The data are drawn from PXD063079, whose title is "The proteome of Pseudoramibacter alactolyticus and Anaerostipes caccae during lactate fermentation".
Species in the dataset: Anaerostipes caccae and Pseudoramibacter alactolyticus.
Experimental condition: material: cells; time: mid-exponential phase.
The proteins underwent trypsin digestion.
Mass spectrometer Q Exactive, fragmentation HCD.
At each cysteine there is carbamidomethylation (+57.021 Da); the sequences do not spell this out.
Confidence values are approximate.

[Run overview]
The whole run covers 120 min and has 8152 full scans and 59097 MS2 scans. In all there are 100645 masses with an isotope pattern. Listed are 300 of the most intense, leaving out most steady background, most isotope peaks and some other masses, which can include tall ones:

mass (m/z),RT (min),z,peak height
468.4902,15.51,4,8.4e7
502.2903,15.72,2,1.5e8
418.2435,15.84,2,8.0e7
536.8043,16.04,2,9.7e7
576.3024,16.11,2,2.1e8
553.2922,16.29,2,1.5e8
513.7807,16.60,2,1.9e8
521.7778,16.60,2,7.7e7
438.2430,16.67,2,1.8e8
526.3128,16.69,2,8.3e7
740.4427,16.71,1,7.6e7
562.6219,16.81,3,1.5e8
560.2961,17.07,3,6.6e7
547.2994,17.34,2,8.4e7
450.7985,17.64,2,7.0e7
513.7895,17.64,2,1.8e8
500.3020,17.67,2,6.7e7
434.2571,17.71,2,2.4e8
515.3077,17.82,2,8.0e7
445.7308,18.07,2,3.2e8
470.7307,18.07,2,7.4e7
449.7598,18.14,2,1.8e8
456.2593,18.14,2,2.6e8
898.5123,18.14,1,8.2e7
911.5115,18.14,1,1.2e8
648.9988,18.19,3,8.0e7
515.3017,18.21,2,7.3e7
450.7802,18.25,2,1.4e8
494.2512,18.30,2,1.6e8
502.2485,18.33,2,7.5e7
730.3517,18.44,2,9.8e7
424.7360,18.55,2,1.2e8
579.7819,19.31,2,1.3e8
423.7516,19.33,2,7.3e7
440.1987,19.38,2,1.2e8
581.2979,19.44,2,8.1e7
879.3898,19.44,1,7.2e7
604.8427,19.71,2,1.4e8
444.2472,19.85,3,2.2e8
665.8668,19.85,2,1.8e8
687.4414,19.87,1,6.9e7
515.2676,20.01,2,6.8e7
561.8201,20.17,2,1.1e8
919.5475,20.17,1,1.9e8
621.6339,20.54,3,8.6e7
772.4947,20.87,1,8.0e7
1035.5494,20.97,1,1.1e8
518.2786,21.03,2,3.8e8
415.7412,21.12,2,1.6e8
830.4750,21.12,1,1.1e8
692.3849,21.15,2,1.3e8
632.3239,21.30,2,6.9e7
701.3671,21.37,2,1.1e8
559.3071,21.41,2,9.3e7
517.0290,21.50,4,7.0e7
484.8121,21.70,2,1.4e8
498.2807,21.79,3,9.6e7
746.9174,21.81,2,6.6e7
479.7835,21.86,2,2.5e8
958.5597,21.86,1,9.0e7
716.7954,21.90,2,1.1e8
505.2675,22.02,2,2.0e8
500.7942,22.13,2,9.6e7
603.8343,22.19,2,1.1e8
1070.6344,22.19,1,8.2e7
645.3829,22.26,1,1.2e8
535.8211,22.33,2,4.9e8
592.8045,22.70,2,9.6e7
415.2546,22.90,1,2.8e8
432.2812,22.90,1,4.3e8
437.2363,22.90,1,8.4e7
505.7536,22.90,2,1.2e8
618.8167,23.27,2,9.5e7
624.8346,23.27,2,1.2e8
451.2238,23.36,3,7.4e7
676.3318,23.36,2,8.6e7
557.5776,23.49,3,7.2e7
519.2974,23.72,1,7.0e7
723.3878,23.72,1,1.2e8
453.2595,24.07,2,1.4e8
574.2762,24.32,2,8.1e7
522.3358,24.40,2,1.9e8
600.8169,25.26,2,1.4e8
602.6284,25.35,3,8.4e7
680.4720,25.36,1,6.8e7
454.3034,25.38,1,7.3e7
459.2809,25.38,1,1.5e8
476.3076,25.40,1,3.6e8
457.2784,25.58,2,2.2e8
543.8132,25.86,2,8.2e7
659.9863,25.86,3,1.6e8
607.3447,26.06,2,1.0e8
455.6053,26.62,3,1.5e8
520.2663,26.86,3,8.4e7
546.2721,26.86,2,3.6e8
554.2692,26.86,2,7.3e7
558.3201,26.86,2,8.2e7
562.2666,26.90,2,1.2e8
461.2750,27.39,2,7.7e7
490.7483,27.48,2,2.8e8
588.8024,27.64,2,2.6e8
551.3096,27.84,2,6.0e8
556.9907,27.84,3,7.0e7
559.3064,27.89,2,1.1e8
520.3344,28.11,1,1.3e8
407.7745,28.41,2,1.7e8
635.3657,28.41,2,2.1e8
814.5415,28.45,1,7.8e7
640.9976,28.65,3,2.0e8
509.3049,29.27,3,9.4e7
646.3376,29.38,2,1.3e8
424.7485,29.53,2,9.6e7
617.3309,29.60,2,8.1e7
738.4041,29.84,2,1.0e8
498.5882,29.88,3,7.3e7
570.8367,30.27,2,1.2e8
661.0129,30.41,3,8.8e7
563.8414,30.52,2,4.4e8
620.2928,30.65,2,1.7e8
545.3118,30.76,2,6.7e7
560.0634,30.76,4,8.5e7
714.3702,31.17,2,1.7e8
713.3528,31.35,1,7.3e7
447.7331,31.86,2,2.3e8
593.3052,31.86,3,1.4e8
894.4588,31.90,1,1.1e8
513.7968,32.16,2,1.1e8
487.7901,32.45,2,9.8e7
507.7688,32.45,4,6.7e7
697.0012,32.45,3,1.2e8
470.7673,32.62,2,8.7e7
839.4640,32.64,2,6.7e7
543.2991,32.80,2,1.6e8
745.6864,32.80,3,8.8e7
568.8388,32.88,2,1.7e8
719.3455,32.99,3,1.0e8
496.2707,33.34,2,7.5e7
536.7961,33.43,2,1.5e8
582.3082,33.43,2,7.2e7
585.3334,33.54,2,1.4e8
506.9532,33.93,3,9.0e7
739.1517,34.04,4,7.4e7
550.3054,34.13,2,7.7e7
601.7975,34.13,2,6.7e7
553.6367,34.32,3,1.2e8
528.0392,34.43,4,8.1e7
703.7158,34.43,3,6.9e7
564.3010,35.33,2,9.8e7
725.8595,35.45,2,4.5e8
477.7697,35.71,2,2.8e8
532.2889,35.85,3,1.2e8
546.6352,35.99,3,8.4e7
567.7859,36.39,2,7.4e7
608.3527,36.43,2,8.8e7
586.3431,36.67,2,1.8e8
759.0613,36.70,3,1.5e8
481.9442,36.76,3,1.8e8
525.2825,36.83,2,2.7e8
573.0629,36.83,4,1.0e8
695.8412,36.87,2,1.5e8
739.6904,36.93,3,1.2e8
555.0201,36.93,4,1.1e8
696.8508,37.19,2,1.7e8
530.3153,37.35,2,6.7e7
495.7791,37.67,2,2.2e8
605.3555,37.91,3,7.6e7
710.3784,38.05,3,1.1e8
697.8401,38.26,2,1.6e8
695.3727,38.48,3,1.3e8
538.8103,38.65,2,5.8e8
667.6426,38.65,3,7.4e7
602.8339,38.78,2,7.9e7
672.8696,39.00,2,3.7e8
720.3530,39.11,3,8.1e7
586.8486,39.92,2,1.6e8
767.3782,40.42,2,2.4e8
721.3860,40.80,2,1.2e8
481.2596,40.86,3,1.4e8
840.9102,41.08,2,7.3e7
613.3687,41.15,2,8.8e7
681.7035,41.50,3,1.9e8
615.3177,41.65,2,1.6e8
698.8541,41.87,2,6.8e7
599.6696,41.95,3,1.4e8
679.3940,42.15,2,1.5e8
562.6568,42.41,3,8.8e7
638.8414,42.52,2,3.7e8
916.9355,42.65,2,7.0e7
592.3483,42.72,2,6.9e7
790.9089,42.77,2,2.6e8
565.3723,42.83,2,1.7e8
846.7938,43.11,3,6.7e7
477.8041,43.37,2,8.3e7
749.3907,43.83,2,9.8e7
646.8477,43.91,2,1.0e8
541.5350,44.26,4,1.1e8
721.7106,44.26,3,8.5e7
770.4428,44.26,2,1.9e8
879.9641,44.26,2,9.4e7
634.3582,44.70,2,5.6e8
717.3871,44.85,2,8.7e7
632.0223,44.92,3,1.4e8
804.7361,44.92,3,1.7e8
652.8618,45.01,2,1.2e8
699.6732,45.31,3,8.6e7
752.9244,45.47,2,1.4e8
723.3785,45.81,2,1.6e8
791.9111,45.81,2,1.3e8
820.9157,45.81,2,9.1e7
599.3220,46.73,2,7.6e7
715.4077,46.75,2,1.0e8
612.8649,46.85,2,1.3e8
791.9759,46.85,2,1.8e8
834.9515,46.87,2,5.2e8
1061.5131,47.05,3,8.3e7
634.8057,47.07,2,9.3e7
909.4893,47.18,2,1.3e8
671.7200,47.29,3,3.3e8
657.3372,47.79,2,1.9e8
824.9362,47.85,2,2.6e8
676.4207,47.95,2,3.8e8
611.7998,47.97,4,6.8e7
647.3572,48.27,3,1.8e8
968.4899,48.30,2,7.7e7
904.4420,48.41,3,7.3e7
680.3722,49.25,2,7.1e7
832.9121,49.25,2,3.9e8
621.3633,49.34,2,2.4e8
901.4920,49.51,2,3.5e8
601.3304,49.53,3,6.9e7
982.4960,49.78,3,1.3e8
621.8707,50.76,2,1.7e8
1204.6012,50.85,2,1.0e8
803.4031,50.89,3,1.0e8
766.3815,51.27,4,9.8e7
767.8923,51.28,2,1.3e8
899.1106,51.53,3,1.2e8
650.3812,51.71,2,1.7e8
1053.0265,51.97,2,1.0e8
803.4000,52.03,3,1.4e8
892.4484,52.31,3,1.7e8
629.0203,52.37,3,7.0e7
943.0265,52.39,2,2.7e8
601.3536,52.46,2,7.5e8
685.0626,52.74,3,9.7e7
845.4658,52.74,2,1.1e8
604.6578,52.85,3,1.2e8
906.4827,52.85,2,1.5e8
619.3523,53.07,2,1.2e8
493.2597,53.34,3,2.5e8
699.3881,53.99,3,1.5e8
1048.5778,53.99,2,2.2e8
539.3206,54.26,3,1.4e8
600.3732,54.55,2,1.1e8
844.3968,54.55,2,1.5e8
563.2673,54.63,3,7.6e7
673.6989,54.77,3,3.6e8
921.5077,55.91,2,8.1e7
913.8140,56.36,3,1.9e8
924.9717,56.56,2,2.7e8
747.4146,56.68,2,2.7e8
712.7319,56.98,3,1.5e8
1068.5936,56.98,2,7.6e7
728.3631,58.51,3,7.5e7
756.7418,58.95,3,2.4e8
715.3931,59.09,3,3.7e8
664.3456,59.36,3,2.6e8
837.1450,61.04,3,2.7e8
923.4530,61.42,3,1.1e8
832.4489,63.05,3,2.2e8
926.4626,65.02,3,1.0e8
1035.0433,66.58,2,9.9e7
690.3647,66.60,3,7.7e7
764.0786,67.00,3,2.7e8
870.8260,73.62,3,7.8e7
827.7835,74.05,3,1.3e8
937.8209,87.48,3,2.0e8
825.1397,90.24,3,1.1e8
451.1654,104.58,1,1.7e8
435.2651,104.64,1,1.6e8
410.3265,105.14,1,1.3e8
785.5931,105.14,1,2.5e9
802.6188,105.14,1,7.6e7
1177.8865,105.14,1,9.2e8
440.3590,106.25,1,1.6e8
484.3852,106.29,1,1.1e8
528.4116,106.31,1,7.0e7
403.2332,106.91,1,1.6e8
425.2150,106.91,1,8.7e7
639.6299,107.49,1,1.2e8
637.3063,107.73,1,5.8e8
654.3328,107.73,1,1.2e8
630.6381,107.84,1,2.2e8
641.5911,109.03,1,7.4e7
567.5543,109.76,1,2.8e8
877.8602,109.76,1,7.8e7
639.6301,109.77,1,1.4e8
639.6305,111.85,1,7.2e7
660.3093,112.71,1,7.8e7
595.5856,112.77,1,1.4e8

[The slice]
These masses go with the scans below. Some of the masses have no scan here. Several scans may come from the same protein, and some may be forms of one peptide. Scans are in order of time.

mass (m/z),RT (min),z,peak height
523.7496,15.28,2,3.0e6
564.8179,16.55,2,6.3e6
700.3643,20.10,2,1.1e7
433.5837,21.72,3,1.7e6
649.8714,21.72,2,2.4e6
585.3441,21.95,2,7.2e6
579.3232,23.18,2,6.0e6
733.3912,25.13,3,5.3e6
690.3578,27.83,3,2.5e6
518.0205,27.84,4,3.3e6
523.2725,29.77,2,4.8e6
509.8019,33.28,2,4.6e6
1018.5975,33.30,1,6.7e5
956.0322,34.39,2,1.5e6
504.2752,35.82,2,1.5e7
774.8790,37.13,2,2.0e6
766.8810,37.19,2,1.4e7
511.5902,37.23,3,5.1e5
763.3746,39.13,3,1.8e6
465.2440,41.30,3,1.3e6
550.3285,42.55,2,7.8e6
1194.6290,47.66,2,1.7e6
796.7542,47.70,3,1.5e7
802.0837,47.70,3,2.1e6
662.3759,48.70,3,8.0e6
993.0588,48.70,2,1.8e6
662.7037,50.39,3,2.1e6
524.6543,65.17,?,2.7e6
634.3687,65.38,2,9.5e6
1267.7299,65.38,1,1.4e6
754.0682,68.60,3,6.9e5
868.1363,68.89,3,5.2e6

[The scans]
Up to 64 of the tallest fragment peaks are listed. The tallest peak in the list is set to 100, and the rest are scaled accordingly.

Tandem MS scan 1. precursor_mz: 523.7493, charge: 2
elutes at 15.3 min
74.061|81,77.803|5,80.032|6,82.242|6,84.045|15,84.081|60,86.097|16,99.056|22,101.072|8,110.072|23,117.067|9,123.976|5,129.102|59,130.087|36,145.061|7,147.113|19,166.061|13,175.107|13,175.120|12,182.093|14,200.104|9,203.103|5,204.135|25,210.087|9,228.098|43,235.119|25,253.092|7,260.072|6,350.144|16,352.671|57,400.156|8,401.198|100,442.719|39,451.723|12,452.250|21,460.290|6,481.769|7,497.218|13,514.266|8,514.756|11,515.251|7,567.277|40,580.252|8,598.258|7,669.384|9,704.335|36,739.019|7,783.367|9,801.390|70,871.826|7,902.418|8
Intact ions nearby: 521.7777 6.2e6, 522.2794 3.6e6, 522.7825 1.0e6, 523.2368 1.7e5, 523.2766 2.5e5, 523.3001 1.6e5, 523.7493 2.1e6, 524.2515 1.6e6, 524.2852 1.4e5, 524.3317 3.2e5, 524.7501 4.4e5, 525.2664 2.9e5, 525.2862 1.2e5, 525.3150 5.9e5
Possible sequences:
- GSTPHDFTGK - confident
Protein: Small ribosomal subunit protein uS5 (rpsE, B0MGV4, Anaerostipes caccae)
Marked peaks:
imm. T	74.06
imm. K-NH3	84.08
imm. H	110.07
a2	117.07
y1-H2O	129.10
y1-NH3	130.09
b2	145.06
y1	147.11
y2	204.14
b3-H2O	228.10
int. PH	235.12
int. HD	253.09
int. PHD	350.14
y6++	352.67
y7++	401.20
y8-H2O++	442.72
y8++	451.72
y4	452.25
int. PHDF	497.22
y5	567.28
int. PHDFT	598.26
y6	704.34
y7	801.39

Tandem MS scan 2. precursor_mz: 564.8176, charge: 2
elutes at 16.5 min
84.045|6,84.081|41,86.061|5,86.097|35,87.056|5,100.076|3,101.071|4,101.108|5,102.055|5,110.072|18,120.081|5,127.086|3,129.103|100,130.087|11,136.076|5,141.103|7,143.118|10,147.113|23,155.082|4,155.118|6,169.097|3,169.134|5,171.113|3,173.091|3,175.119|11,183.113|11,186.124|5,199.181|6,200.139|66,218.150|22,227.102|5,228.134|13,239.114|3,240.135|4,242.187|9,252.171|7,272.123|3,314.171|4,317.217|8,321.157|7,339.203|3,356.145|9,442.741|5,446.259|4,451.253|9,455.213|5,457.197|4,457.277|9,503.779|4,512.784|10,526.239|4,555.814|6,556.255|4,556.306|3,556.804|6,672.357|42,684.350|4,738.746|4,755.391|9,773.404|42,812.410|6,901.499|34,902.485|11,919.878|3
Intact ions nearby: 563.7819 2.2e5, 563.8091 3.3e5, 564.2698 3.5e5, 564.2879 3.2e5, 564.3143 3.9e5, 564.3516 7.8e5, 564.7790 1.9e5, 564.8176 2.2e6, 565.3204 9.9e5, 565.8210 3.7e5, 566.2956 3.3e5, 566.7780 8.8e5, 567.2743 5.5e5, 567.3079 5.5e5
Possible sequences:
- NLKTPEEVAK - confident
Protein: Small ribosomal subunit protein uS5 (rpsE, B0MGV4, Anaerostipes caccae)
Marked peaks:
imm. E-H2O	84.05
imm. K-NH3	84.08
imm. L/I	86.10
a1	87.06
imm. K	101.11
imm. E	102.06
y1-H2O	129.10
y1-NH3	130.09
int. VA-CO	143.12
y1	147.11
int. VA	171.11
a2	200.14
y2	218.15
int. PE	227.10
b2	228.13
int. LK	242.19
y3	317.22
b3-NH3	339.20
int. PEE	356.15
y8-NH3++	442.74
y4	446.26
y8++	451.25
int. PEEV	455.21
int. TPEE	457.20
b4	457.28
prec-H2O++	555.81
prec-NH3++	556.31
y6	672.36
y7-H2O	755.39
y7	773.40
b7	812.41
y8	901.50

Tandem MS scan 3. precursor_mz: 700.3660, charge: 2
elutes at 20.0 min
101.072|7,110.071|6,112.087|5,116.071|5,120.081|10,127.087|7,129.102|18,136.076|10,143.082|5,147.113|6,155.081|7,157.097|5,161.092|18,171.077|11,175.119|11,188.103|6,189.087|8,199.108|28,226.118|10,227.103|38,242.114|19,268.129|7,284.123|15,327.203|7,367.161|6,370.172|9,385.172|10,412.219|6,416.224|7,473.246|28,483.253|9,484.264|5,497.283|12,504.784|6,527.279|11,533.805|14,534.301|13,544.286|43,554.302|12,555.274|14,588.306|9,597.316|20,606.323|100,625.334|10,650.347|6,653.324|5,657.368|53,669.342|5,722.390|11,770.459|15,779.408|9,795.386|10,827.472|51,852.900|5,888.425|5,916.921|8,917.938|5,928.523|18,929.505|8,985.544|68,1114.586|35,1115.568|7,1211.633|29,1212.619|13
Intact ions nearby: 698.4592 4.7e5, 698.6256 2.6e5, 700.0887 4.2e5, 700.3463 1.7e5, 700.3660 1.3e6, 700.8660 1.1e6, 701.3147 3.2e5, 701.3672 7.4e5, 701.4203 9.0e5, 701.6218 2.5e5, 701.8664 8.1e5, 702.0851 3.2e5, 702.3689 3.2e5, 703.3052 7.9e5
Possible sequences:
- TSPEGTGIIAGGPSR - confident
Protein: Small ribosomal subunit protein uS5 (rpsE, B0MGV4, Anaerostipes caccae)
Marked peaks:
imm. R-NH3	112.09
int. GP-CO	127.09
int. GP	155.08
a2	161.09
b2-H2O	171.08
y1	175.12
b2	189.09
int. PE-CO	199.11
int. PE	227.10
int. GPS	242.11
b3-H2O	268.13
int. PEG	284.12
int. PEGT	385.17
y4	416.22
y5	473.25
y11-H2O++	484.26
y6	544.29
int. PEGTGI	555.27
y13-H2O++	597.32
y13++	606.32
y7	657.37
y8	770.46
y9	827.47
y10	928.52
y11	985.54
y12	1114.59
y13	1211.63

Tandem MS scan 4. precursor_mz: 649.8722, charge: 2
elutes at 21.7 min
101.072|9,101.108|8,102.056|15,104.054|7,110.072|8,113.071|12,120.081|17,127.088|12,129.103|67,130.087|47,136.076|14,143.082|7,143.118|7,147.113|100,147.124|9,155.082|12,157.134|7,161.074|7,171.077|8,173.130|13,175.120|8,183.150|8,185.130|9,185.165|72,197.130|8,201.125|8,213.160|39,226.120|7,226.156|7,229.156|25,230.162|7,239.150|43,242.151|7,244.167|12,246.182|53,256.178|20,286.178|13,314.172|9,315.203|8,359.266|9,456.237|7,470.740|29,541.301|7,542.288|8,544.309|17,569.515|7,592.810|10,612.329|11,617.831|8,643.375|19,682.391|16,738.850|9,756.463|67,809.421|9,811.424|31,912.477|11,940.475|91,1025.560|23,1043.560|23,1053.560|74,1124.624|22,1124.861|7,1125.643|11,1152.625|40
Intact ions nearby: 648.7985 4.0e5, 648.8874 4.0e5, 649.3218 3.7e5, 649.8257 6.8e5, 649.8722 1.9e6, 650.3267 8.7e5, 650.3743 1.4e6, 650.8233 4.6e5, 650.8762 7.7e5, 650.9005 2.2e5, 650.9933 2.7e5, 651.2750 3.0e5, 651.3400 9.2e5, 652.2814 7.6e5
Possible sequences:
- VRPLSEEELVK - confident
Protein: Phage XkdN-like protein (ANACAC_00609, B0MAN4, Anaerostipes caccae)
Marked peaks:
imm. K	101.11
imm. E	102.06
y1-H2O	129.10
y1-NH3	130.09
y1	147.11
int. LS-CO	173.13
int. LV-CO	185.17
int. LS	201.13
int. LV	213.16
y2-NH3	229.16
b2-NH3	239.15
y2	246.18
b2	256.18
y3	359.27
b8++	470.74
b6	682.39
b7	811.42
a8	912.48
b8	940.48
y9-H2O	1025.56
y9	1043.56
b9	1053.56
b10	1152.63

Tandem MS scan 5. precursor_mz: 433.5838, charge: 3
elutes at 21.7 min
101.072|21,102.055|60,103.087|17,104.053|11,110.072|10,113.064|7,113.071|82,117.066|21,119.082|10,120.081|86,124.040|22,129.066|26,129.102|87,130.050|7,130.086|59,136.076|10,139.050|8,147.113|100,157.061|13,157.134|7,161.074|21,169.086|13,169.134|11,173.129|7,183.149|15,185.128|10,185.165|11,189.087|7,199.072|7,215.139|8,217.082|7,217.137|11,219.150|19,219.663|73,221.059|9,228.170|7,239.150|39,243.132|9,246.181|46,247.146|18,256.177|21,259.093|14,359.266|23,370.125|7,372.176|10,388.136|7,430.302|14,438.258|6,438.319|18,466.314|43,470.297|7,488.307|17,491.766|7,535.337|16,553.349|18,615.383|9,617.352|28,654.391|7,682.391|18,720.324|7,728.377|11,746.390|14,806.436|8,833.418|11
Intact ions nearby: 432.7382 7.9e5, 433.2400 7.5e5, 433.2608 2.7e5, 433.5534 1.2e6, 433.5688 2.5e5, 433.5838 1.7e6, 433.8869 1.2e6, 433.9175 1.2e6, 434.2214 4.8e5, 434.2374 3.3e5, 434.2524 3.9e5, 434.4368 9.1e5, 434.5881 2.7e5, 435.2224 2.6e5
The same neutral mass as scan 4, at another charge and at about the same time. The peaks in common include that scan's b2, b6, y1, y2 and y3.
Possible sequences:
- VRPLSEEELVK - confident
Protein: Phage XkdN-like protein (ANACAC_00609, B0MAN4, Anaerostipes caccae)
Marked peaks:
imm. E	102.06
b2-NH3++	120.08
y1-H2O	129.10
y1-NH3	130.09
y1	147.11
int. SE-CO	189.09
int. SE-H2O	199.07
int. EL-CO	215.14
int. SE	217.08
y2-H2O	228.17
b2-NH3	239.15
int. EL	243.13
y2	246.18
b2	256.18
int. EE	259.09
y3	359.27
int. EEE-H2O	370.13
int. EEL	372.18
int. EEE	388.14
a4	438.32
b4	466.31
y4-H2O	470.30
y4	488.31
b5-H2O	535.34
b5	553.35
y5	617.35
a6	654.39
b6	682.39
y6-H2O	728.38
y6	746.39
y7	833.42

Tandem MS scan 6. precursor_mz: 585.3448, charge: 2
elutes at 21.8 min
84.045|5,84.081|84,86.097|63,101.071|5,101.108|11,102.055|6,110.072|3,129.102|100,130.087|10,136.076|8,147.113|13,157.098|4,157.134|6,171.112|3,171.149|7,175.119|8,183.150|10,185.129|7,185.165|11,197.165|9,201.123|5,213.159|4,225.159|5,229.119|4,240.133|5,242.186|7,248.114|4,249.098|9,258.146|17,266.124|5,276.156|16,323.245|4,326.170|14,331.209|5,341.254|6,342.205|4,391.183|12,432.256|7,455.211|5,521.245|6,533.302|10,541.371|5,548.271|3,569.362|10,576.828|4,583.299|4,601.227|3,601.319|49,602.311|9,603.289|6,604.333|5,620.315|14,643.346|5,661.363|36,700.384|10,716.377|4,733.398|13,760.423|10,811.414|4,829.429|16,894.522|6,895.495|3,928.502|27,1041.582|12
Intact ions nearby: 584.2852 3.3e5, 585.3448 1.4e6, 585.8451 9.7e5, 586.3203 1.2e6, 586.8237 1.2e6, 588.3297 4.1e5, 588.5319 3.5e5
Possible sequences:
- KLVEVPIDEK - confident
Protein: Small ribosomal subunit protein uS5 (rpsE, B0MGV4, Anaerostipes caccae)
Marked peaks:
imm. E-H2O	84.05
imm. K-NH3	84.08
imm. L/I	86.10
a1	101.11
imm. E	102.06
y1-H2O	129.10
y1-NH3	130.09
y1	147.11
b2-NH3	225.16
b2	242.19
y2-H2O	258.15
y2	276.16
b3-H2O	323.25
int. EVP	326.17
b3	341.25
int. LVE	342.21
y3	391.18
int. PIDE	455.21
a5	541.37
b5	569.36
prec-NH3++	576.83
y5-H2O	583.30
y5	601.32
y6	700.38
y7-H2O	811.41
y7	829.43
b8	894.52
y8	928.50
y9	1041.58

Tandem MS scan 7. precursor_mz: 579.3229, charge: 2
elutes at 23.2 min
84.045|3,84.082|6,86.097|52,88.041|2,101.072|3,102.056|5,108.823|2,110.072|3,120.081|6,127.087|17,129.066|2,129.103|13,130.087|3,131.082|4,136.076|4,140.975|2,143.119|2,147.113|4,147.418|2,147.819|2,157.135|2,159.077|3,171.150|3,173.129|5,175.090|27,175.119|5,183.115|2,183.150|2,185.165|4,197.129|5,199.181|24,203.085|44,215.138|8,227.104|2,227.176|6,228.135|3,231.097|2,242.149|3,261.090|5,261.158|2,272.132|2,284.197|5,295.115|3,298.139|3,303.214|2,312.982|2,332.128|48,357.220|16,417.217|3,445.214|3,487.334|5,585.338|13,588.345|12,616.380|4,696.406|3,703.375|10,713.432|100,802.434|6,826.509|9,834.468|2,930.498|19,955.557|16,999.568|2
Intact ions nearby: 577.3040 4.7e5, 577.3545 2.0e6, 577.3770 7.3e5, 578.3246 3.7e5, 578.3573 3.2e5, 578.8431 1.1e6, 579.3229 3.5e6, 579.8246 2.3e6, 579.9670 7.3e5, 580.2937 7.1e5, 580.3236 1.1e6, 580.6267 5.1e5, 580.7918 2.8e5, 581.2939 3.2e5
Possible sequences:
- AMEIPEAIRK - confident
Protein: Small ribosomal subunit protein uS5 (rpsE, B0MGV4, Anaerostipes caccae)
Marked peaks:
imm. E-H2O	84.05
imm. K-NH3	84.08
imm. L/I	86.10
imm. E	102.06
y1-H2O	129.10
y1-NH3	130.09
y1	147.11
a2	175.09
b2	203.09
int. PE	227.10
int. ME	261.09
int. PEA	298.14
y2	303.21
b3	332.13
y6++	357.22
a4	417.22
b4	445.21
y4	487.33
y5	616.38
y6-NH3	696.41
y6	713.43
y7	826.51
y8	955.56

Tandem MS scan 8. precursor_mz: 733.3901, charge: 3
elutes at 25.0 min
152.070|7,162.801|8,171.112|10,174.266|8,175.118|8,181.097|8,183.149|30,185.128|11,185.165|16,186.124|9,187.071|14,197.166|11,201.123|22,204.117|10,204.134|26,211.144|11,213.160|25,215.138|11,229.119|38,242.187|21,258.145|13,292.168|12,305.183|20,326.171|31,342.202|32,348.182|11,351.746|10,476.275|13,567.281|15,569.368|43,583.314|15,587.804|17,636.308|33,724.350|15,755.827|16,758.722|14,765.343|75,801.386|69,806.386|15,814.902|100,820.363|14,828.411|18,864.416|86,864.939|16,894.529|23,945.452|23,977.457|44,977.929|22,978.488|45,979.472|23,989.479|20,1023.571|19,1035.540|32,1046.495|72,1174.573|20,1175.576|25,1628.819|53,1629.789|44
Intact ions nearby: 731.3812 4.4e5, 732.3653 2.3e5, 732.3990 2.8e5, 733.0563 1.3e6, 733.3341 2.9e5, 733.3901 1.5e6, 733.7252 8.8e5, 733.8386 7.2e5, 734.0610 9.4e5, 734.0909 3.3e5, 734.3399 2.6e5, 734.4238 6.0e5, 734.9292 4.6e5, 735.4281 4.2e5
Possible sequences:
- KLVEVPIDEKGSTPHDFTGK isolated at M+1 - confident
Protein: Small ribosomal subunit protein uS5 (rpsE, B0MGV4, Anaerostipes caccae)
Marked peaks:
int. PI-CO	183.15
int. LV-CO	185.17
y2-H2O	186.12
int. VE-CO	201.12
y2	204.13
int. PI	211.14
int. LV	213.16
int. VE	229.12
b2	242.19
int. EK	258.15
y3	305.18
int. EVP	326.17
int. LVE	342.20
y5	567.28
b5	569.37
int. PIDEK	583.31
y11++	587.80
y7	801.39
y15-NH3++	806.39
y15++	814.90
b16-NH3++	864.94
b8	894.53
y18++	978.49
y9	989.48
b9	1023.57
y10	1046.50
y11	1174.57
y11 M+1	1175.58
y15	1628.82

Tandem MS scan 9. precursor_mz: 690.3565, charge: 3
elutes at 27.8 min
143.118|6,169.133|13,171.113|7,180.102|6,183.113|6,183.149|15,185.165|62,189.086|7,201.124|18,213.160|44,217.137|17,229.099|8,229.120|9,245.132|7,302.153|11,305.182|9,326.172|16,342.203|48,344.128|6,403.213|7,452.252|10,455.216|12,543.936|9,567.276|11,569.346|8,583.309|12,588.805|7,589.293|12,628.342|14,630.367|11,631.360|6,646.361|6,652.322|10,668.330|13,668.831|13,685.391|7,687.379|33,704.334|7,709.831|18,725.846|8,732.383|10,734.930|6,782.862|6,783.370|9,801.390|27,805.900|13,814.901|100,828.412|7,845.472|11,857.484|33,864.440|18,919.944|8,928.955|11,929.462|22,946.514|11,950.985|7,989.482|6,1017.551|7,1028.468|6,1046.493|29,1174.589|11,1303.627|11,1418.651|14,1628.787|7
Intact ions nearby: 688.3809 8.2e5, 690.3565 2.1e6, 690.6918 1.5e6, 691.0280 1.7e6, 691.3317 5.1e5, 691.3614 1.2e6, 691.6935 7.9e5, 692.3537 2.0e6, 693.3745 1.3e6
Compared with scan 1, the neutral mass is about 1022.56 Da heavier. Recurring here: scan 1's y4, y5, y6 and y7.
Possible sequences:
- LVEVPIDEKGSTPHDFTGK - confident
Protein: Small ribosomal subunit protein uS5 (rpsE, B0MGV4, Anaerostipes caccae)
Marked peaks:
a2	185.17
int. ST	189.09
int. VE-CO	201.12
b2	213.16
int. VE	229.12
y3	305.18
int. EVP	326.17
b3	342.20
y4	452.25
int. PIDE	455.22
y5	567.28
int. PIDEK	583.31
y12++	652.32
y6	704.33
y13++	709.83
y7-H2O	783.37
y7	801.39
y15-H2O++	805.90
y15++	814.90
y16++	864.44
y17-H2O++	919.94
y17++	928.96
y17++ M+1	929.46
y9	989.48
y10-H2O	1028.47
y10	1046.49
y11	1174.59
y12	1303.63
y13	1418.65
y15	1628.79

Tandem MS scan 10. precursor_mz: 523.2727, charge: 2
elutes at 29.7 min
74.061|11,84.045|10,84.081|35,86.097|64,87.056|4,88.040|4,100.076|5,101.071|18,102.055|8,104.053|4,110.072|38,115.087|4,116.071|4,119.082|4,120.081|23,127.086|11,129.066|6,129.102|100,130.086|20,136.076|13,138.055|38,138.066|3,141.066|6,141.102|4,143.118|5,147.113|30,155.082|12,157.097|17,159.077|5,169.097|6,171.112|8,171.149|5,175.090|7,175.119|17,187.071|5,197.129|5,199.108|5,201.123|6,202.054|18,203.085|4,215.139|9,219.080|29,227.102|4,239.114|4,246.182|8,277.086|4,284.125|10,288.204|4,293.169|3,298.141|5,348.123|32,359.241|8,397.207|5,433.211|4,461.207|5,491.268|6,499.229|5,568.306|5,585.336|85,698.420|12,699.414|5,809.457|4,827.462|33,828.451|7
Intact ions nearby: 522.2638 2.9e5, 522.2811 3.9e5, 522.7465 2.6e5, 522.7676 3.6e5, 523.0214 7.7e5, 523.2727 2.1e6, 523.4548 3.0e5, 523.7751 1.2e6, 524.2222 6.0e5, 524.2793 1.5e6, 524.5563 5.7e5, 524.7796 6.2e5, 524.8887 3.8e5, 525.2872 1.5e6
Possible sequences:
- AM[Oxidation]EIPEAIR - confident
Protein: Small ribosomal subunit protein uS5 (rpsE, B0MGV4, Anaerostipes caccae)
Marked peaks:
imm. E-H2O	84.05
imm. L/I	86.10
imm. E	102.06
imm. M	104.05
b2-CH4SO	155.08
y1	175.12
b2	219.08
b3-CH4SO	284.13
y2	288.20
y5++	293.17
int. PEA	298.14
b3	348.12
y3	359.24
b4-CH4SO	397.21
a4	433.21
b4	461.21
y5-NH3	568.31
y5	585.34
y6	698.42
y7-H2O	809.46
y7	827.46

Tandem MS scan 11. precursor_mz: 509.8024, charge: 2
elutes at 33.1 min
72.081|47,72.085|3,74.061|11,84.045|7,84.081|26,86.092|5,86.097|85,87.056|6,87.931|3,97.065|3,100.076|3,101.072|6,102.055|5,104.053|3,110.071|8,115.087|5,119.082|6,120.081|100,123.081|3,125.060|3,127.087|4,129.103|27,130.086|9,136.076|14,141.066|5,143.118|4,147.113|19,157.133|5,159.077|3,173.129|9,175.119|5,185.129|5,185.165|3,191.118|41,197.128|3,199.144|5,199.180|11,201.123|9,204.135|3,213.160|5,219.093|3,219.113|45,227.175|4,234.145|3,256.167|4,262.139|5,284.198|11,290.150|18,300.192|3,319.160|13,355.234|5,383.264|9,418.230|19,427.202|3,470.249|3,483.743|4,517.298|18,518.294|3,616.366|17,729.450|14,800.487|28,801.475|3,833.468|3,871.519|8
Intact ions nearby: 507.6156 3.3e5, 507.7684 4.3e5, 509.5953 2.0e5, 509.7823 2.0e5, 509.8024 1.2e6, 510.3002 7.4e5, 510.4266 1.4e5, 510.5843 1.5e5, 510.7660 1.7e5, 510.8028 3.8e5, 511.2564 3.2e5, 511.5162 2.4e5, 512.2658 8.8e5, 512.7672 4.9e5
Possible sequences:
- FAALVVVGDK - confident
Protein: Small ribosomal subunit protein uS5 (rpsE, B0MGV4, Anaerostipes caccae)
Marked peaks:
imm. V	72.08
imm. K-NH3	84.08
imm. L/I	86.10
imm. F	120.08
y1-H2O	129.10
y1-NH3	130.09
y1	147.11
int. AL-CO	157.13
int. AL	185.13
int. LV-CO	185.17
a2	191.12
int. VV	199.14
int. LV	213.16
b2	219.11
int. AAL	256.17
y2	262.14
int. ALV	284.20
b3	290.15
y3	319.16
int. AALV	355.23
int. ALVV	383.26
y4	418.23
y5	517.30
y6	616.37
y7	729.45
y8	800.49
y9	871.52

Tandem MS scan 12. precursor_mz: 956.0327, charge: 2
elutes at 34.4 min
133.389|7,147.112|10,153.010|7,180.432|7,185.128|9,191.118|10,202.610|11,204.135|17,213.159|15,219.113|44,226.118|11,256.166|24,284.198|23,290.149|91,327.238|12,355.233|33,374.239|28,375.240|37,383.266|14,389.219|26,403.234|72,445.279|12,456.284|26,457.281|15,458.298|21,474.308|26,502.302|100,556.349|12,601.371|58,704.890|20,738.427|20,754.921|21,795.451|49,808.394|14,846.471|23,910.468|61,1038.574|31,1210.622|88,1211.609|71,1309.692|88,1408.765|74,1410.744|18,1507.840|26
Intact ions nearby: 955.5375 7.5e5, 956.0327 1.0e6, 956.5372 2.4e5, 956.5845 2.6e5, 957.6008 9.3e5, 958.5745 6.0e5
Possible sequences:
- FAALVVVGDKN[Deamidated]GHVGAGLGK isolated at M+1 - probable
Protein: Small ribosomal subunit protein uS5 (rpsE, B0MGV4, Anaerostipes caccae)
Marked peaks:
y1	147.11
int. AL	185.13
a2	191.12
y2	204.14
int. LV	213.16
b2	219.11
int. AAL	256.17
int. ALV	284.20
b3	290.15
int. AALV	355.23
y4	374.24
a4	375.24
int. ALVV	383.27
b4	403.23
y5	445.28
a5	474.31
b5	502.30
b6	601.37
b14++	704.89
y8	738.43
y9	795.45
y18++	846.47
y10	910.47
y11	1038.57
y13	1210.62
b13	1309.69
b14	1408.77
y16	1507.84

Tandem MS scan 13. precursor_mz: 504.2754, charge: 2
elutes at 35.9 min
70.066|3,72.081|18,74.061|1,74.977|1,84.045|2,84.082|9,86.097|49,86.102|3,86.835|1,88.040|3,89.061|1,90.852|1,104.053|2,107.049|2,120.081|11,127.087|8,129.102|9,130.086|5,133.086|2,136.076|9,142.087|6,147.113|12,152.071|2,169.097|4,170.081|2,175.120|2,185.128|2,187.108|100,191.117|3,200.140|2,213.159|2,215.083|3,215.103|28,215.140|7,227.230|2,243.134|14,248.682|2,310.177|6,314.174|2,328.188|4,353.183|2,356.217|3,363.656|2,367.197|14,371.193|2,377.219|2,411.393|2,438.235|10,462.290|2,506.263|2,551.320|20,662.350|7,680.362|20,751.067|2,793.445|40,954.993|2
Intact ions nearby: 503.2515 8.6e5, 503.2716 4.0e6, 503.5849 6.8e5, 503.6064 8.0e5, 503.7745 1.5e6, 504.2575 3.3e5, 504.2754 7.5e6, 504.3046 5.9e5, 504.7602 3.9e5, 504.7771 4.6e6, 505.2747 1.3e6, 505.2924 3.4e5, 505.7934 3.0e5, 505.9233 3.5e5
Possible sequences:
- DVLELAGYK - confident
Protein: Small ribosomal subunit protein uS5 (rpsE, B0MGV4, Anaerostipes caccae)
Marked peaks:
imm. V	72.08
imm. E-H2O	84.05
imm. K-NH3	84.08
imm. L/I	86.10
a1	88.04
y1-H2O	129.10
y1-NH3	130.09
imm. Y	136.08
y1	147.11
int. LA	185.13
a2	187.11
int. VL	213.16
b2	215.10
int. LE-CO	215.14
int. LE	243.13
y2	310.18
int. ELA	314.17
b3	328.19
int. LEL	356.22
y3	367.20
int. ELAG	371.19
y4	438.24
y5	551.32
y6-H2O	662.35
y6	680.36
y7	793.45

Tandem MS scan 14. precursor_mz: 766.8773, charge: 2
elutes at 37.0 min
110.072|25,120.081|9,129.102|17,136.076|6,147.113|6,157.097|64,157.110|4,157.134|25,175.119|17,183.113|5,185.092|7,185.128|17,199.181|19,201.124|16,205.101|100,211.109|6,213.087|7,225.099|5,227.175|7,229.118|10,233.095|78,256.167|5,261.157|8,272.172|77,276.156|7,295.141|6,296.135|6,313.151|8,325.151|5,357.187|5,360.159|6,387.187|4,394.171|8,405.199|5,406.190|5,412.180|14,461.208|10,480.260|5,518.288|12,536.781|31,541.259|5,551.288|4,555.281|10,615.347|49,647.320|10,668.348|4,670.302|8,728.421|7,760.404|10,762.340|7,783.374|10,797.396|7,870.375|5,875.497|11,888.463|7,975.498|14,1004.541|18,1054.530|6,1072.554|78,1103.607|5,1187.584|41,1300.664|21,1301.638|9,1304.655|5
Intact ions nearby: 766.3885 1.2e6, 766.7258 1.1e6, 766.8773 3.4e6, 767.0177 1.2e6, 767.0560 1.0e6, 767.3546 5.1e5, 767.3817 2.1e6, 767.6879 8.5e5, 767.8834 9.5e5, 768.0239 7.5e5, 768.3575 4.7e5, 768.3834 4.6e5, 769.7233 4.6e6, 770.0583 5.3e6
Possible sequences:
- TMIDPSQLELEEK - probable
Protein: Small ribosomal subunit protein uS5 (rpsE, B0MGV4, Anaerostipes caccae)
Marked peaks:
y1-H2O	129.10
y1	147.11
int. PS-CO	157.10
int. PS	185.09
int. ID-CO	201.12
a2	205.10
int. DP	213.09
int. ID	229.12
b2	233.10
y2	276.16
int. PSQ-H2O	295.14
int. PSQ	313.15
int. MID	360.16
y3-H2O	387.19
y3	405.20
b4	461.21
y4	518.29
y9++	536.78
int. PSQLE	555.28
y5	647.32
y6	760.40
y7	888.46
y8	975.50
y9	1072.55
y10	1187.58
y11	1300.66

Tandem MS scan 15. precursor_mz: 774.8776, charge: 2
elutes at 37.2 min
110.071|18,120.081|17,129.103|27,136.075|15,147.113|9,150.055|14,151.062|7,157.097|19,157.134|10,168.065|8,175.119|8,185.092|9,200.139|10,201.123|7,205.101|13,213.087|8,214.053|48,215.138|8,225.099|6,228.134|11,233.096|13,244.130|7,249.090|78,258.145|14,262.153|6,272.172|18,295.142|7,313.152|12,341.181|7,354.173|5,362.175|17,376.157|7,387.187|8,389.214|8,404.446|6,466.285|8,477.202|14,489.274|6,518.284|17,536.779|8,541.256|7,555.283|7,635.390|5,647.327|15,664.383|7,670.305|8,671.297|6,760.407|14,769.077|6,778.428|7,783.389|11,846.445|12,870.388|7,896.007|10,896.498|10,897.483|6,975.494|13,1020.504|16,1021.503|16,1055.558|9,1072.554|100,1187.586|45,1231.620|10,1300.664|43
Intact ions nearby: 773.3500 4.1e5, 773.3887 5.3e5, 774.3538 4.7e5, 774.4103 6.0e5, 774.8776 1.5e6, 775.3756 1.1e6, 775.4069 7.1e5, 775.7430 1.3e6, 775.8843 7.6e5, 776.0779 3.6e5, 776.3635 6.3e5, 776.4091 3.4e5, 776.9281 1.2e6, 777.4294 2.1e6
Relative to scan 14, this peptide measures about 16.00 Da heavier. Shared peaks include that scan's y4, y5, y6, y8, y9, y9++, y10 and y11. Moved by the same mass: scan 14's b2 to 249.09, b4 to 477.20.
Possible sequences:
- TM[Oxidation]IDPSQLELEEK - confident
Protein: Small ribosomal subunit protein uS5 (rpsE, B0MGV4, Anaerostipes caccae)
Marked peaks:
y1-H2O	129.10
y1	147.11
b2-CH4SO	185.09
int. DP	213.09
b2	249.09
y2-H2O	258.15
int. PSQ-H2O	295.14
int. PSQ	313.15
b3	362.18
y3-H2O	387.19
b4	477.20
y4	518.28
y9++	536.78
y5	647.33
y6	760.41
y8	975.49
y9	1072.55
y10	1187.59
y11	1300.66

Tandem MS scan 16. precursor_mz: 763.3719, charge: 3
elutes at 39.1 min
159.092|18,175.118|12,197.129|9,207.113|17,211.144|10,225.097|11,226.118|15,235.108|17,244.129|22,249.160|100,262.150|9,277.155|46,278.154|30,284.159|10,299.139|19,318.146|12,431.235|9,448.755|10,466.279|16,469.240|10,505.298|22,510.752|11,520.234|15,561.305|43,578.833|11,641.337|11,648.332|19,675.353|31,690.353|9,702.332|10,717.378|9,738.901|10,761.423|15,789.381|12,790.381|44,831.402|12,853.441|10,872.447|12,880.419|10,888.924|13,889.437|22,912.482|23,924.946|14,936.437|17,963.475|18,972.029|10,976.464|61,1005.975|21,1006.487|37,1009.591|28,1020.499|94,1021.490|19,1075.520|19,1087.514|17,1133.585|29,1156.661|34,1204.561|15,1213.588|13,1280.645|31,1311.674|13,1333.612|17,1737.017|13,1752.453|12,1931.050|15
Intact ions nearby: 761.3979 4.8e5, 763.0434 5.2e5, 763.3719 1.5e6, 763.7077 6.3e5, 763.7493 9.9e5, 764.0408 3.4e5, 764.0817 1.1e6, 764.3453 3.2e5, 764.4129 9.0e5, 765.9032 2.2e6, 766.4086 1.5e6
Possible sequences:
- IYYATVDKEEVWDNPSVMK isolated at M+1 - confident
Protein: Phage XkdN-like protein (ANACAC_00609, B0MAN4, Anaerostipes caccae)
Marked peaks:
imm. W	159.09
a2	249.16
b2	277.16
y2	278.15
int. PSV	284.16
b8-NH3++	469.24
y5	561.31
y6	675.35
y7	790.38
y15-NH3++	880.42
y15++	888.92
y8	976.46
y17++	1005.98
y9	1075.52
y18++	1087.51
y10	1204.56
y11	1333.61

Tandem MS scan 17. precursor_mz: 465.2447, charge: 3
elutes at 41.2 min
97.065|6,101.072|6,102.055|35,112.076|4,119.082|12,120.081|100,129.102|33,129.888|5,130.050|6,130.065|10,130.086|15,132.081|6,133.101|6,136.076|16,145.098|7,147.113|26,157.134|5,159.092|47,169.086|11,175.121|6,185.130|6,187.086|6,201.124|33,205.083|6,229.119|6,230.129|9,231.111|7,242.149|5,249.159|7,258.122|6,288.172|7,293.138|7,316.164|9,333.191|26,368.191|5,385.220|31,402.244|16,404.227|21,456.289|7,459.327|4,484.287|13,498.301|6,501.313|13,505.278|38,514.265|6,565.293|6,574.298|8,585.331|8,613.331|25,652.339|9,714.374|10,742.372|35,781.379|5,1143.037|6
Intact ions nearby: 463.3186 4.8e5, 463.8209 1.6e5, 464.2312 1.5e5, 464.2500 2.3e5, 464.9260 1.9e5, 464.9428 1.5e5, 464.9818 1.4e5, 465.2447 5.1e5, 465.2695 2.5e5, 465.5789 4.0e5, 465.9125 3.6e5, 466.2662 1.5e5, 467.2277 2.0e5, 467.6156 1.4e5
Possible sequences:
- DLRVEEFTAWK - confident
Protein: Phage XkdN-like protein (ANACAC_00609, B0MAN4, Anaerostipes caccae)
Marked peaks:
imm. E	102.06
imm. F	120.08
y1-H2O	129.10
y1-NH3	130.09
y1	147.11
imm. W	159.09
a2	201.12
b2	229.12
int. AW-CO	230.13
int. AW	258.12
y2-NH3	316.16
y2	333.19
b3-NH3	368.19
b3	385.22
y3	404.23
a4	456.29
b4	484.29
int. LRVE	498.30
y4	505.28
int. RVEE	514.27
y9-H2O++	574.30
a5	585.33
b5	613.33
y5	652.34
a6	714.37
b6	742.37
y6	781.38

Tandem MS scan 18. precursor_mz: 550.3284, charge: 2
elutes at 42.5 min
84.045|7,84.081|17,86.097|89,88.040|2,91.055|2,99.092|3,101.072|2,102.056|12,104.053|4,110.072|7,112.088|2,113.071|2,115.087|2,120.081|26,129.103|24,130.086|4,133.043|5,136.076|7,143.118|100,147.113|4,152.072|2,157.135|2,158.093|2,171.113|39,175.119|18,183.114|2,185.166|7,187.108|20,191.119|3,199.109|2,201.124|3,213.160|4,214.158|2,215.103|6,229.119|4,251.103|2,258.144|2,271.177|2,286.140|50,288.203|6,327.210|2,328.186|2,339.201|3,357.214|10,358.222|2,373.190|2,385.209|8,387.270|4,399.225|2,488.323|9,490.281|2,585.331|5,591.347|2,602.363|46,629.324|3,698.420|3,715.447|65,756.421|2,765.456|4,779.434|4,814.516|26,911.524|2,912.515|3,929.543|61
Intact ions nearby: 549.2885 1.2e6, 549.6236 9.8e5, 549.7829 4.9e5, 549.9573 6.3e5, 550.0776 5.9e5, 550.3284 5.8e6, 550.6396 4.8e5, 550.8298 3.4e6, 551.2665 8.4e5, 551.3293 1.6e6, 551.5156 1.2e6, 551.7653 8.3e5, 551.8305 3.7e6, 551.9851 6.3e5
Possible sequences:
- GIDVINTVLR - confident
Protein: Phage XkdN-like protein (ANACAC_00609, B0MAN4, Anaerostipes caccae)
Marked peaks:
imm. L/I	86.10
imm. D	88.04
imm. R-NH3	112.09
a2	143.12
y1-NH3	158.09
b2	171.11
y1	175.12
int. TV-H2O	183.11
int. VI-CO	185.17
int. DV-CO	187.11
int. TV	201.12
int. VI	213.16
int. DV	215.10
int. ID	229.12
a3	258.14
y2-NH3	271.18
b3	286.14
y2	288.20
int. IDV	328.19
a4	357.21
b4	385.21
y3	387.27
y4	488.32
y5-NH3	585.33
y5	602.36
y6-NH3	698.42
y6	715.45
y7	814.52
y8-H2O	911.52
y8-NH3	912.52
y8	929.54

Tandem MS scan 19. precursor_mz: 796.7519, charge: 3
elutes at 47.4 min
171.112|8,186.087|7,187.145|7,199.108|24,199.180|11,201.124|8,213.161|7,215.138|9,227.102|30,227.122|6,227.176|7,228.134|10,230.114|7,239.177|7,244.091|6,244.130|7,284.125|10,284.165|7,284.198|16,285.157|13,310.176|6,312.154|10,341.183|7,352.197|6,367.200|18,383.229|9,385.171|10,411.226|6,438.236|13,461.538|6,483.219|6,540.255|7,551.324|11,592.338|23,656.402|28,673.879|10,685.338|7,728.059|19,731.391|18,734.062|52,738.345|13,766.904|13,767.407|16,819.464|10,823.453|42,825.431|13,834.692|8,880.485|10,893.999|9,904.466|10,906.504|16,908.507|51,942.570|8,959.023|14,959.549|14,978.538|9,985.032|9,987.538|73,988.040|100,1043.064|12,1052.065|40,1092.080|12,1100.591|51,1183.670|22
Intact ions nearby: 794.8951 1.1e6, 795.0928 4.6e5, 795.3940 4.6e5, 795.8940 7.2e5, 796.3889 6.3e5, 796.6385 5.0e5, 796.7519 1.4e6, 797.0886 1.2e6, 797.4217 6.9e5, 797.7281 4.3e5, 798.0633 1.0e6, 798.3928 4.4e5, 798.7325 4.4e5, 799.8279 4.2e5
Against scan 13, the neutral mass is about 1380.70 Da heavier. Shared peaks include scan 13's y2, y3, y4 and y5.
Possible sequences:
- TSPEGTGIIAGGPSRDVLELAGYK - confident
Protein: Small ribosomal subunit protein uS5 (rpsE, B0MGV4, Anaerostipes caccae)
Marked peaks:
int. AGG	186.09
int. PEG	284.13
int. GII	284.20
y2	310.18
y3	367.20
int. PEGT	385.17
y4	438.24
y5	551.32
y14++	731.39
y22+++	734.06
y15++	766.90
y15++ M+1	767.41
y16++	823.45
y18++	908.51
y19++	959.02
y20-H2O++	978.54
y20++	987.54
y20++ M+1	988.04
y21-H2O++	1043.06
y21++	1052.07
y22-NH3++	1092.08
y22++	1100.59

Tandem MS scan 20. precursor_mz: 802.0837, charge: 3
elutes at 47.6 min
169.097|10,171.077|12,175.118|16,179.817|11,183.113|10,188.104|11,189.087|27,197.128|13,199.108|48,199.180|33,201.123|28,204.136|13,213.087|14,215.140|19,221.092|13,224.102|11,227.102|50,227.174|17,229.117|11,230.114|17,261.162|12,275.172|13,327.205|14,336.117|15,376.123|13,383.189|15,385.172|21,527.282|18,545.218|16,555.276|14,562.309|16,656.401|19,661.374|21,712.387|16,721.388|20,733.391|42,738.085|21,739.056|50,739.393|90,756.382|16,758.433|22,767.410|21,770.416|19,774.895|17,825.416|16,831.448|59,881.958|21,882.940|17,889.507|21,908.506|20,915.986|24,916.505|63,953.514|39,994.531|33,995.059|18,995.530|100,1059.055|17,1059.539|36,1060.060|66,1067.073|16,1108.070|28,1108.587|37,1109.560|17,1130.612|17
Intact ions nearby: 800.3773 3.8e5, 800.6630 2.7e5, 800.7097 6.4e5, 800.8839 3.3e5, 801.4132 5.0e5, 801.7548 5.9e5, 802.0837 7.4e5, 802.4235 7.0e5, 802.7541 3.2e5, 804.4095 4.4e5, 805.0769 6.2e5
Possible sequences: unassigned

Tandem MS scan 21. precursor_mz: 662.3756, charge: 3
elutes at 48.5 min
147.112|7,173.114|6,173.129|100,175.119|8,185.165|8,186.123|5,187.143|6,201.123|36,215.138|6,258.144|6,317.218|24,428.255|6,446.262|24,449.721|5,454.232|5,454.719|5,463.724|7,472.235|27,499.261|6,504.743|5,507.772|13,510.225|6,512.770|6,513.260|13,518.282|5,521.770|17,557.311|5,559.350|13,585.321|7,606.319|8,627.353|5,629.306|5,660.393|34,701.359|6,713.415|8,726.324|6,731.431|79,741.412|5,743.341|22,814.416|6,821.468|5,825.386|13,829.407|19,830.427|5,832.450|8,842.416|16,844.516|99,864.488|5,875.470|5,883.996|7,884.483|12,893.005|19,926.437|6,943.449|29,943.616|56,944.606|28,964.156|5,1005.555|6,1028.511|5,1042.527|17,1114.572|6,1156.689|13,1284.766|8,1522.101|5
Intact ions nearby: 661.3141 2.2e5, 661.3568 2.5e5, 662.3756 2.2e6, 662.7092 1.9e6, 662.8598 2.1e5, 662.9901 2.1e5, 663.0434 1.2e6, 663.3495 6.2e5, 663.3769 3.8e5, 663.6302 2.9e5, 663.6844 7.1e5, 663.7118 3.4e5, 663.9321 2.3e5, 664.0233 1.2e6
Possible sequences:
- SLGSNNKQNVVLATIEGLK - confident
Protein: Small ribosomal subunit protein uS5 (rpsE, B0MGV4, Anaerostipes caccae)
Marked peaks:
y1	147.11
a2	173.13
int. TI-CO	187.14
b2	201.12
int. TI	215.14
b3	258.14
y3	317.22
y4-H2O	428.26
y4	446.26
b9-NH3++	463.72
b9++	472.24
b10-H2O++	512.77
b10-NH3++	513.26
b10++	521.77
y5	559.35
y6	660.39
b7	701.36
y7-H2O	713.42
y7	731.43
b8	829.41
y8	844.52
y16++	864.49
y17-H2O++	884.00
y17-NH3++	884.48
y17++	893.01
b9-NH3	926.44
b9	943.45
b10	1042.53
y11	1156.69
y12	1284.77

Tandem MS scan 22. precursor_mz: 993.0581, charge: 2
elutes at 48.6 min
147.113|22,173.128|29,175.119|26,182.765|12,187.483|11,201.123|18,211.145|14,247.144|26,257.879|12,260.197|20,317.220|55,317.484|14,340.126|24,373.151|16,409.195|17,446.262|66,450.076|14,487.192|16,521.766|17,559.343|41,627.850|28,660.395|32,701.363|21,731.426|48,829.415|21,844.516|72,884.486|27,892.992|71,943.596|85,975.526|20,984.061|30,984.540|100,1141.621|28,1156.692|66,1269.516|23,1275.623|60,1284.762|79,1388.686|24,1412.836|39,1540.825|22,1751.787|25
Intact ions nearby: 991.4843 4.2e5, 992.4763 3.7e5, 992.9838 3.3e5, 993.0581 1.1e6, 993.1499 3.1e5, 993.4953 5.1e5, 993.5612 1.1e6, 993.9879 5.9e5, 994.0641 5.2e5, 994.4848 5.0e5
The same neutral mass as scan 21, in a different charge state and at about the same time. The peaks in common include that scan's y4, y5, y6, y7, y8, y11, y12 and y17++.
Possible sequences:
- SLGSNNKQNVVLATIEGLK - confident
Protein: Small ribosomal subunit protein uS5 (rpsE, B0MGV4, Anaerostipes caccae)
Marked peaks:
y1	147.11
a2	173.13
b2	201.12
y2	260.20
y3	317.22
y4	446.26
b10++	521.77
y5	559.34
b12++	627.85
y6	660.40
b7	701.36
y7	731.43
b8	829.42
y8	844.52
y17-NH3++	884.49
y17++	892.99
y9	943.60
prec-H2O++	984.06
prec-NH3++	984.54
y11	1156.69
y12	1284.76
y13	1412.84

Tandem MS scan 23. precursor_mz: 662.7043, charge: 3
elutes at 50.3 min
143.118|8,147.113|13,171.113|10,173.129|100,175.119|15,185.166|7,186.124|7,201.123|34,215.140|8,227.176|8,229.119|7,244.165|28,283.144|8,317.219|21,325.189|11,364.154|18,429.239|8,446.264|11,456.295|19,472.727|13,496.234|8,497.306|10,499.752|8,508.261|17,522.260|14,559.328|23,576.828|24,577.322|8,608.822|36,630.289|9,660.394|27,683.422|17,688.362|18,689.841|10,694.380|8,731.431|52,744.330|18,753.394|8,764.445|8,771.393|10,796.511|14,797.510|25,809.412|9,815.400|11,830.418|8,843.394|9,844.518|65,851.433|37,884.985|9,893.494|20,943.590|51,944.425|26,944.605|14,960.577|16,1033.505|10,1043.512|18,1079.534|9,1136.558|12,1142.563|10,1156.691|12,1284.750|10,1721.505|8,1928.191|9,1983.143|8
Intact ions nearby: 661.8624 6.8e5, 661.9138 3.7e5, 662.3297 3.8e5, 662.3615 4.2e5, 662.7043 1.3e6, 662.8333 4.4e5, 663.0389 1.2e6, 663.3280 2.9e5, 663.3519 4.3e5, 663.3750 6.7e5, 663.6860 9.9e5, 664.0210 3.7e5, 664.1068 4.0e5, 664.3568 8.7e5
Compared with scan 21, this peptide measures about 0.99 Da heavier. Shared peaks include scan 21's y1, y3, y4, y6, y7, y8, y11 and y12. Moved by the same mass, divided by the ion's charge: that scan's b9++ to 472.73, b10 to 1043.51, b10++ to 522.26, y17++ to 893.49.
Possible sequences:
- SLGSNN[Deamidated]KQNVVLATIEGLK - probable
- SLGSN[Deamidated]NKQNVVLATIEGLK - unlikely
The site of the modification is ambiguous.
Protein: Small ribosomal subunit protein uS5 (rpsE, B0MGV4, Anaerostipes caccae)
Marked peaks, assuming the first:
int. LG-CO	143.12
y1	147.11
int. LG	171.11
a2	173.13
b2	201.12
int. TI	215.14
y3	317.22
y4-NH3	429.24
y4	446.26
b9++	472.73
b10++	522.26
y6	660.39
y7	731.43
y14++	764.45
y8	844.52
y17-NH3++	884.99
y17++	893.49
y9	943.59
b10	1043.51
b11	1142.56
y11	1156.69
y12	1284.75

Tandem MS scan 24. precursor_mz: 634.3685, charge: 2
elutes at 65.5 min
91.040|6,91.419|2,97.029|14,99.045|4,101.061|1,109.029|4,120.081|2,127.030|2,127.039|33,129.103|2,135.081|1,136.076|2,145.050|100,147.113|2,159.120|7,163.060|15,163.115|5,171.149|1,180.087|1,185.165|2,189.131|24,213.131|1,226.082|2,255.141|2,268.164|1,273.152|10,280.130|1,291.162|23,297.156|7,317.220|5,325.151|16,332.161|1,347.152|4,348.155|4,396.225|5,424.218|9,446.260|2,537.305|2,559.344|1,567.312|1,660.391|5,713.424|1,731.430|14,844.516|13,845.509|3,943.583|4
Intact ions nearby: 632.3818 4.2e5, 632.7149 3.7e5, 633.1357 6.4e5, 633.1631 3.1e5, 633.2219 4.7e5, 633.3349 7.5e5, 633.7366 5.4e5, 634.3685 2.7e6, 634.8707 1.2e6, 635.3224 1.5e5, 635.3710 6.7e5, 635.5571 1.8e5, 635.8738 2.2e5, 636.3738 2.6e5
Relative to scan 22, this peptide measures about 717.38 Da lighter. Recurring here: that scan's y1, y3, y4, y5, y6, y7, y8 and y9.
Possible sequences:
- [Gln->pyro-Glu]-QNVVLATIEGLK - confident
Protein: Small ribosomal subunit protein uS5 (rpsE, B0MGV4, Anaerostipes caccae)
Marked peaks:
y1-H2O	129.10
y1	147.11
b2	226.08
a3	297.16
y3	317.22
b3	325.15
a4	396.23
b4	424.22
y4	446.26
b5	537.31
y5	559.34
y6	660.39
y7-H2O	713.42
y7	731.43
y8	844.52
y9	943.58

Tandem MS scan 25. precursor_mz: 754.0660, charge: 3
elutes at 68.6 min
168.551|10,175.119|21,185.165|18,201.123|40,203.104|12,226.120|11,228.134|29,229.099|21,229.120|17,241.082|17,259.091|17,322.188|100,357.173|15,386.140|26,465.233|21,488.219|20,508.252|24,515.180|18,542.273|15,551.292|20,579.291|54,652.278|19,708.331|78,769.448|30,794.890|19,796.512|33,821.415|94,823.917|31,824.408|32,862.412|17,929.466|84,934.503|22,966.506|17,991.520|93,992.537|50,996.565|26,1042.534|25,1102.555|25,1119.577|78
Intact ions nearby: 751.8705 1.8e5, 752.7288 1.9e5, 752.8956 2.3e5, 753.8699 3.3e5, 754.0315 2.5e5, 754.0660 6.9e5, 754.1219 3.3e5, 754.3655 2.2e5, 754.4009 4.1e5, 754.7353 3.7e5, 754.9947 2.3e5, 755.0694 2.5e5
Possible sequences:
- VTKENELDLVQGLLEAADFR - confident
Protein: Phage XkdN-like protein (ANACAC_00609, B0MAN4, Anaerostipes caccae)
Marked peaks:
y1	175.12
b2	201.12
int. VQ	228.13
int. LD	229.12
y2	322.19
b8++	465.23
y4	508.25
y10-H2O++	551.29
y5	579.29
y6	708.33
y7	821.42
b8	929.47
y8	934.50
y9	991.52
b9	1042.53
y10-NH3	1102.56
y10	1119.58

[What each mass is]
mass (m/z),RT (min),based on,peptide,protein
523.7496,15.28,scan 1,GSTPHDFTGK,rpsE
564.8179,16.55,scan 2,NLKTPEEVAK,rpsE
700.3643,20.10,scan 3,TSPEGTGIIAGGPSR,rpsE
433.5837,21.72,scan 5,VRPLSEEELVK,Phage XkdN-like protein (B0MAN4)
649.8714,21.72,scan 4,VRPLSEEELVK,Phage XkdN-like protein (B0MAN4)
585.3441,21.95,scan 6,KLVEVPIDEK,rpsE
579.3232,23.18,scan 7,AMEIPEAIRK,rpsE
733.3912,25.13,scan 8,KLVEVPIDEKGSTPHDFTGK isolated at M+1,rpsE
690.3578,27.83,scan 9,LVEVPIDEKGSTPHDFTGK,rpsE
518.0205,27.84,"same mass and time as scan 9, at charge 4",LVEVPIDEKGSTPHDFTGK,rpsE
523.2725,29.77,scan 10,AM[Oxidation]EIPEAIR,rpsE
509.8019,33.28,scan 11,FAALVVVGDK,rpsE
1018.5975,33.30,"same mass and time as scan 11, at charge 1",FAALVVVGDK,rpsE
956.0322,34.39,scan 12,FAALVVVGDKN[Deamidated]GHVGAGLGK isolated at M+1,rpsE
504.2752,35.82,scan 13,DVLELAGYK,rpsE
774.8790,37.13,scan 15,TM[Oxidation]IDPSQLELEEK,rpsE
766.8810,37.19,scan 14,TMIDPSQLELEEK,rpsE
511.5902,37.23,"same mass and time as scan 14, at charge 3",TMIDPSQLELEEK,rpsE
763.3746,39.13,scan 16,IYYATVDKEEVWDNPSVMK isolated at M+1,Phage XkdN-like protein (B0MAN4)
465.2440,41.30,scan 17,DLRVEEFTAWK,Phage XkdN-like protein (B0MAN4)
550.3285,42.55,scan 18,GIDVINTVLR,Phage XkdN-like protein (B0MAN4)
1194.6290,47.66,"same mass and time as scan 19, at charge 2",TSPEGTGIIAGGPSRDVLELAGYK,rpsE
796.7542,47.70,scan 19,TSPEGTGIIAGGPSRDVLELAGYK,rpsE
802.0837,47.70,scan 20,unlabelled,-
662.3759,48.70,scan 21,SLGSNNKQNVVLATIEGLK,rpsE
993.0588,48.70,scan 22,SLGSNNKQNVVLATIEGLK,rpsE
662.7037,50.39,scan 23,SLGSNN[Deamidated]KQNVVLATIEGLK (site uncertain),rpsE
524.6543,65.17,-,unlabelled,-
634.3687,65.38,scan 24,[Gln->pyro-Glu]-QNVVLATIEGLK,rpsE
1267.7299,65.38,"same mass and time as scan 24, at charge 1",[Gln->pyro-Glu]-QNVVLATIEGLK,rpsE
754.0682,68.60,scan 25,VTKENELDLVQGLLEAADFR,Phage XkdN-like protein (B0MAN4)
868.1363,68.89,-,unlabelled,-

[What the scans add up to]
- Scans 1, 2, 3, 6, 7, 8, 9, 10, 11, 12, 13, 14, 15, 19, 21, 22, 23 and 24: 15 peptides of Small ribosomal subunit protein uS5 (rpsE, B0MGV4, Anaerostipes caccae). These scans cover residues 4-16, 35-64, 72-91, 101-124 and 130-158 of its 169 residues.
- Scans 4, 5, 16, 17, 18 and 25: 5 peptides of Phage XkdN-like protein (ANACAC_00609, B0MAN4, Anaerostipes caccae). These scans cover residues 13-32, 55-65, 88-117 and 129-138 of its 168 residues.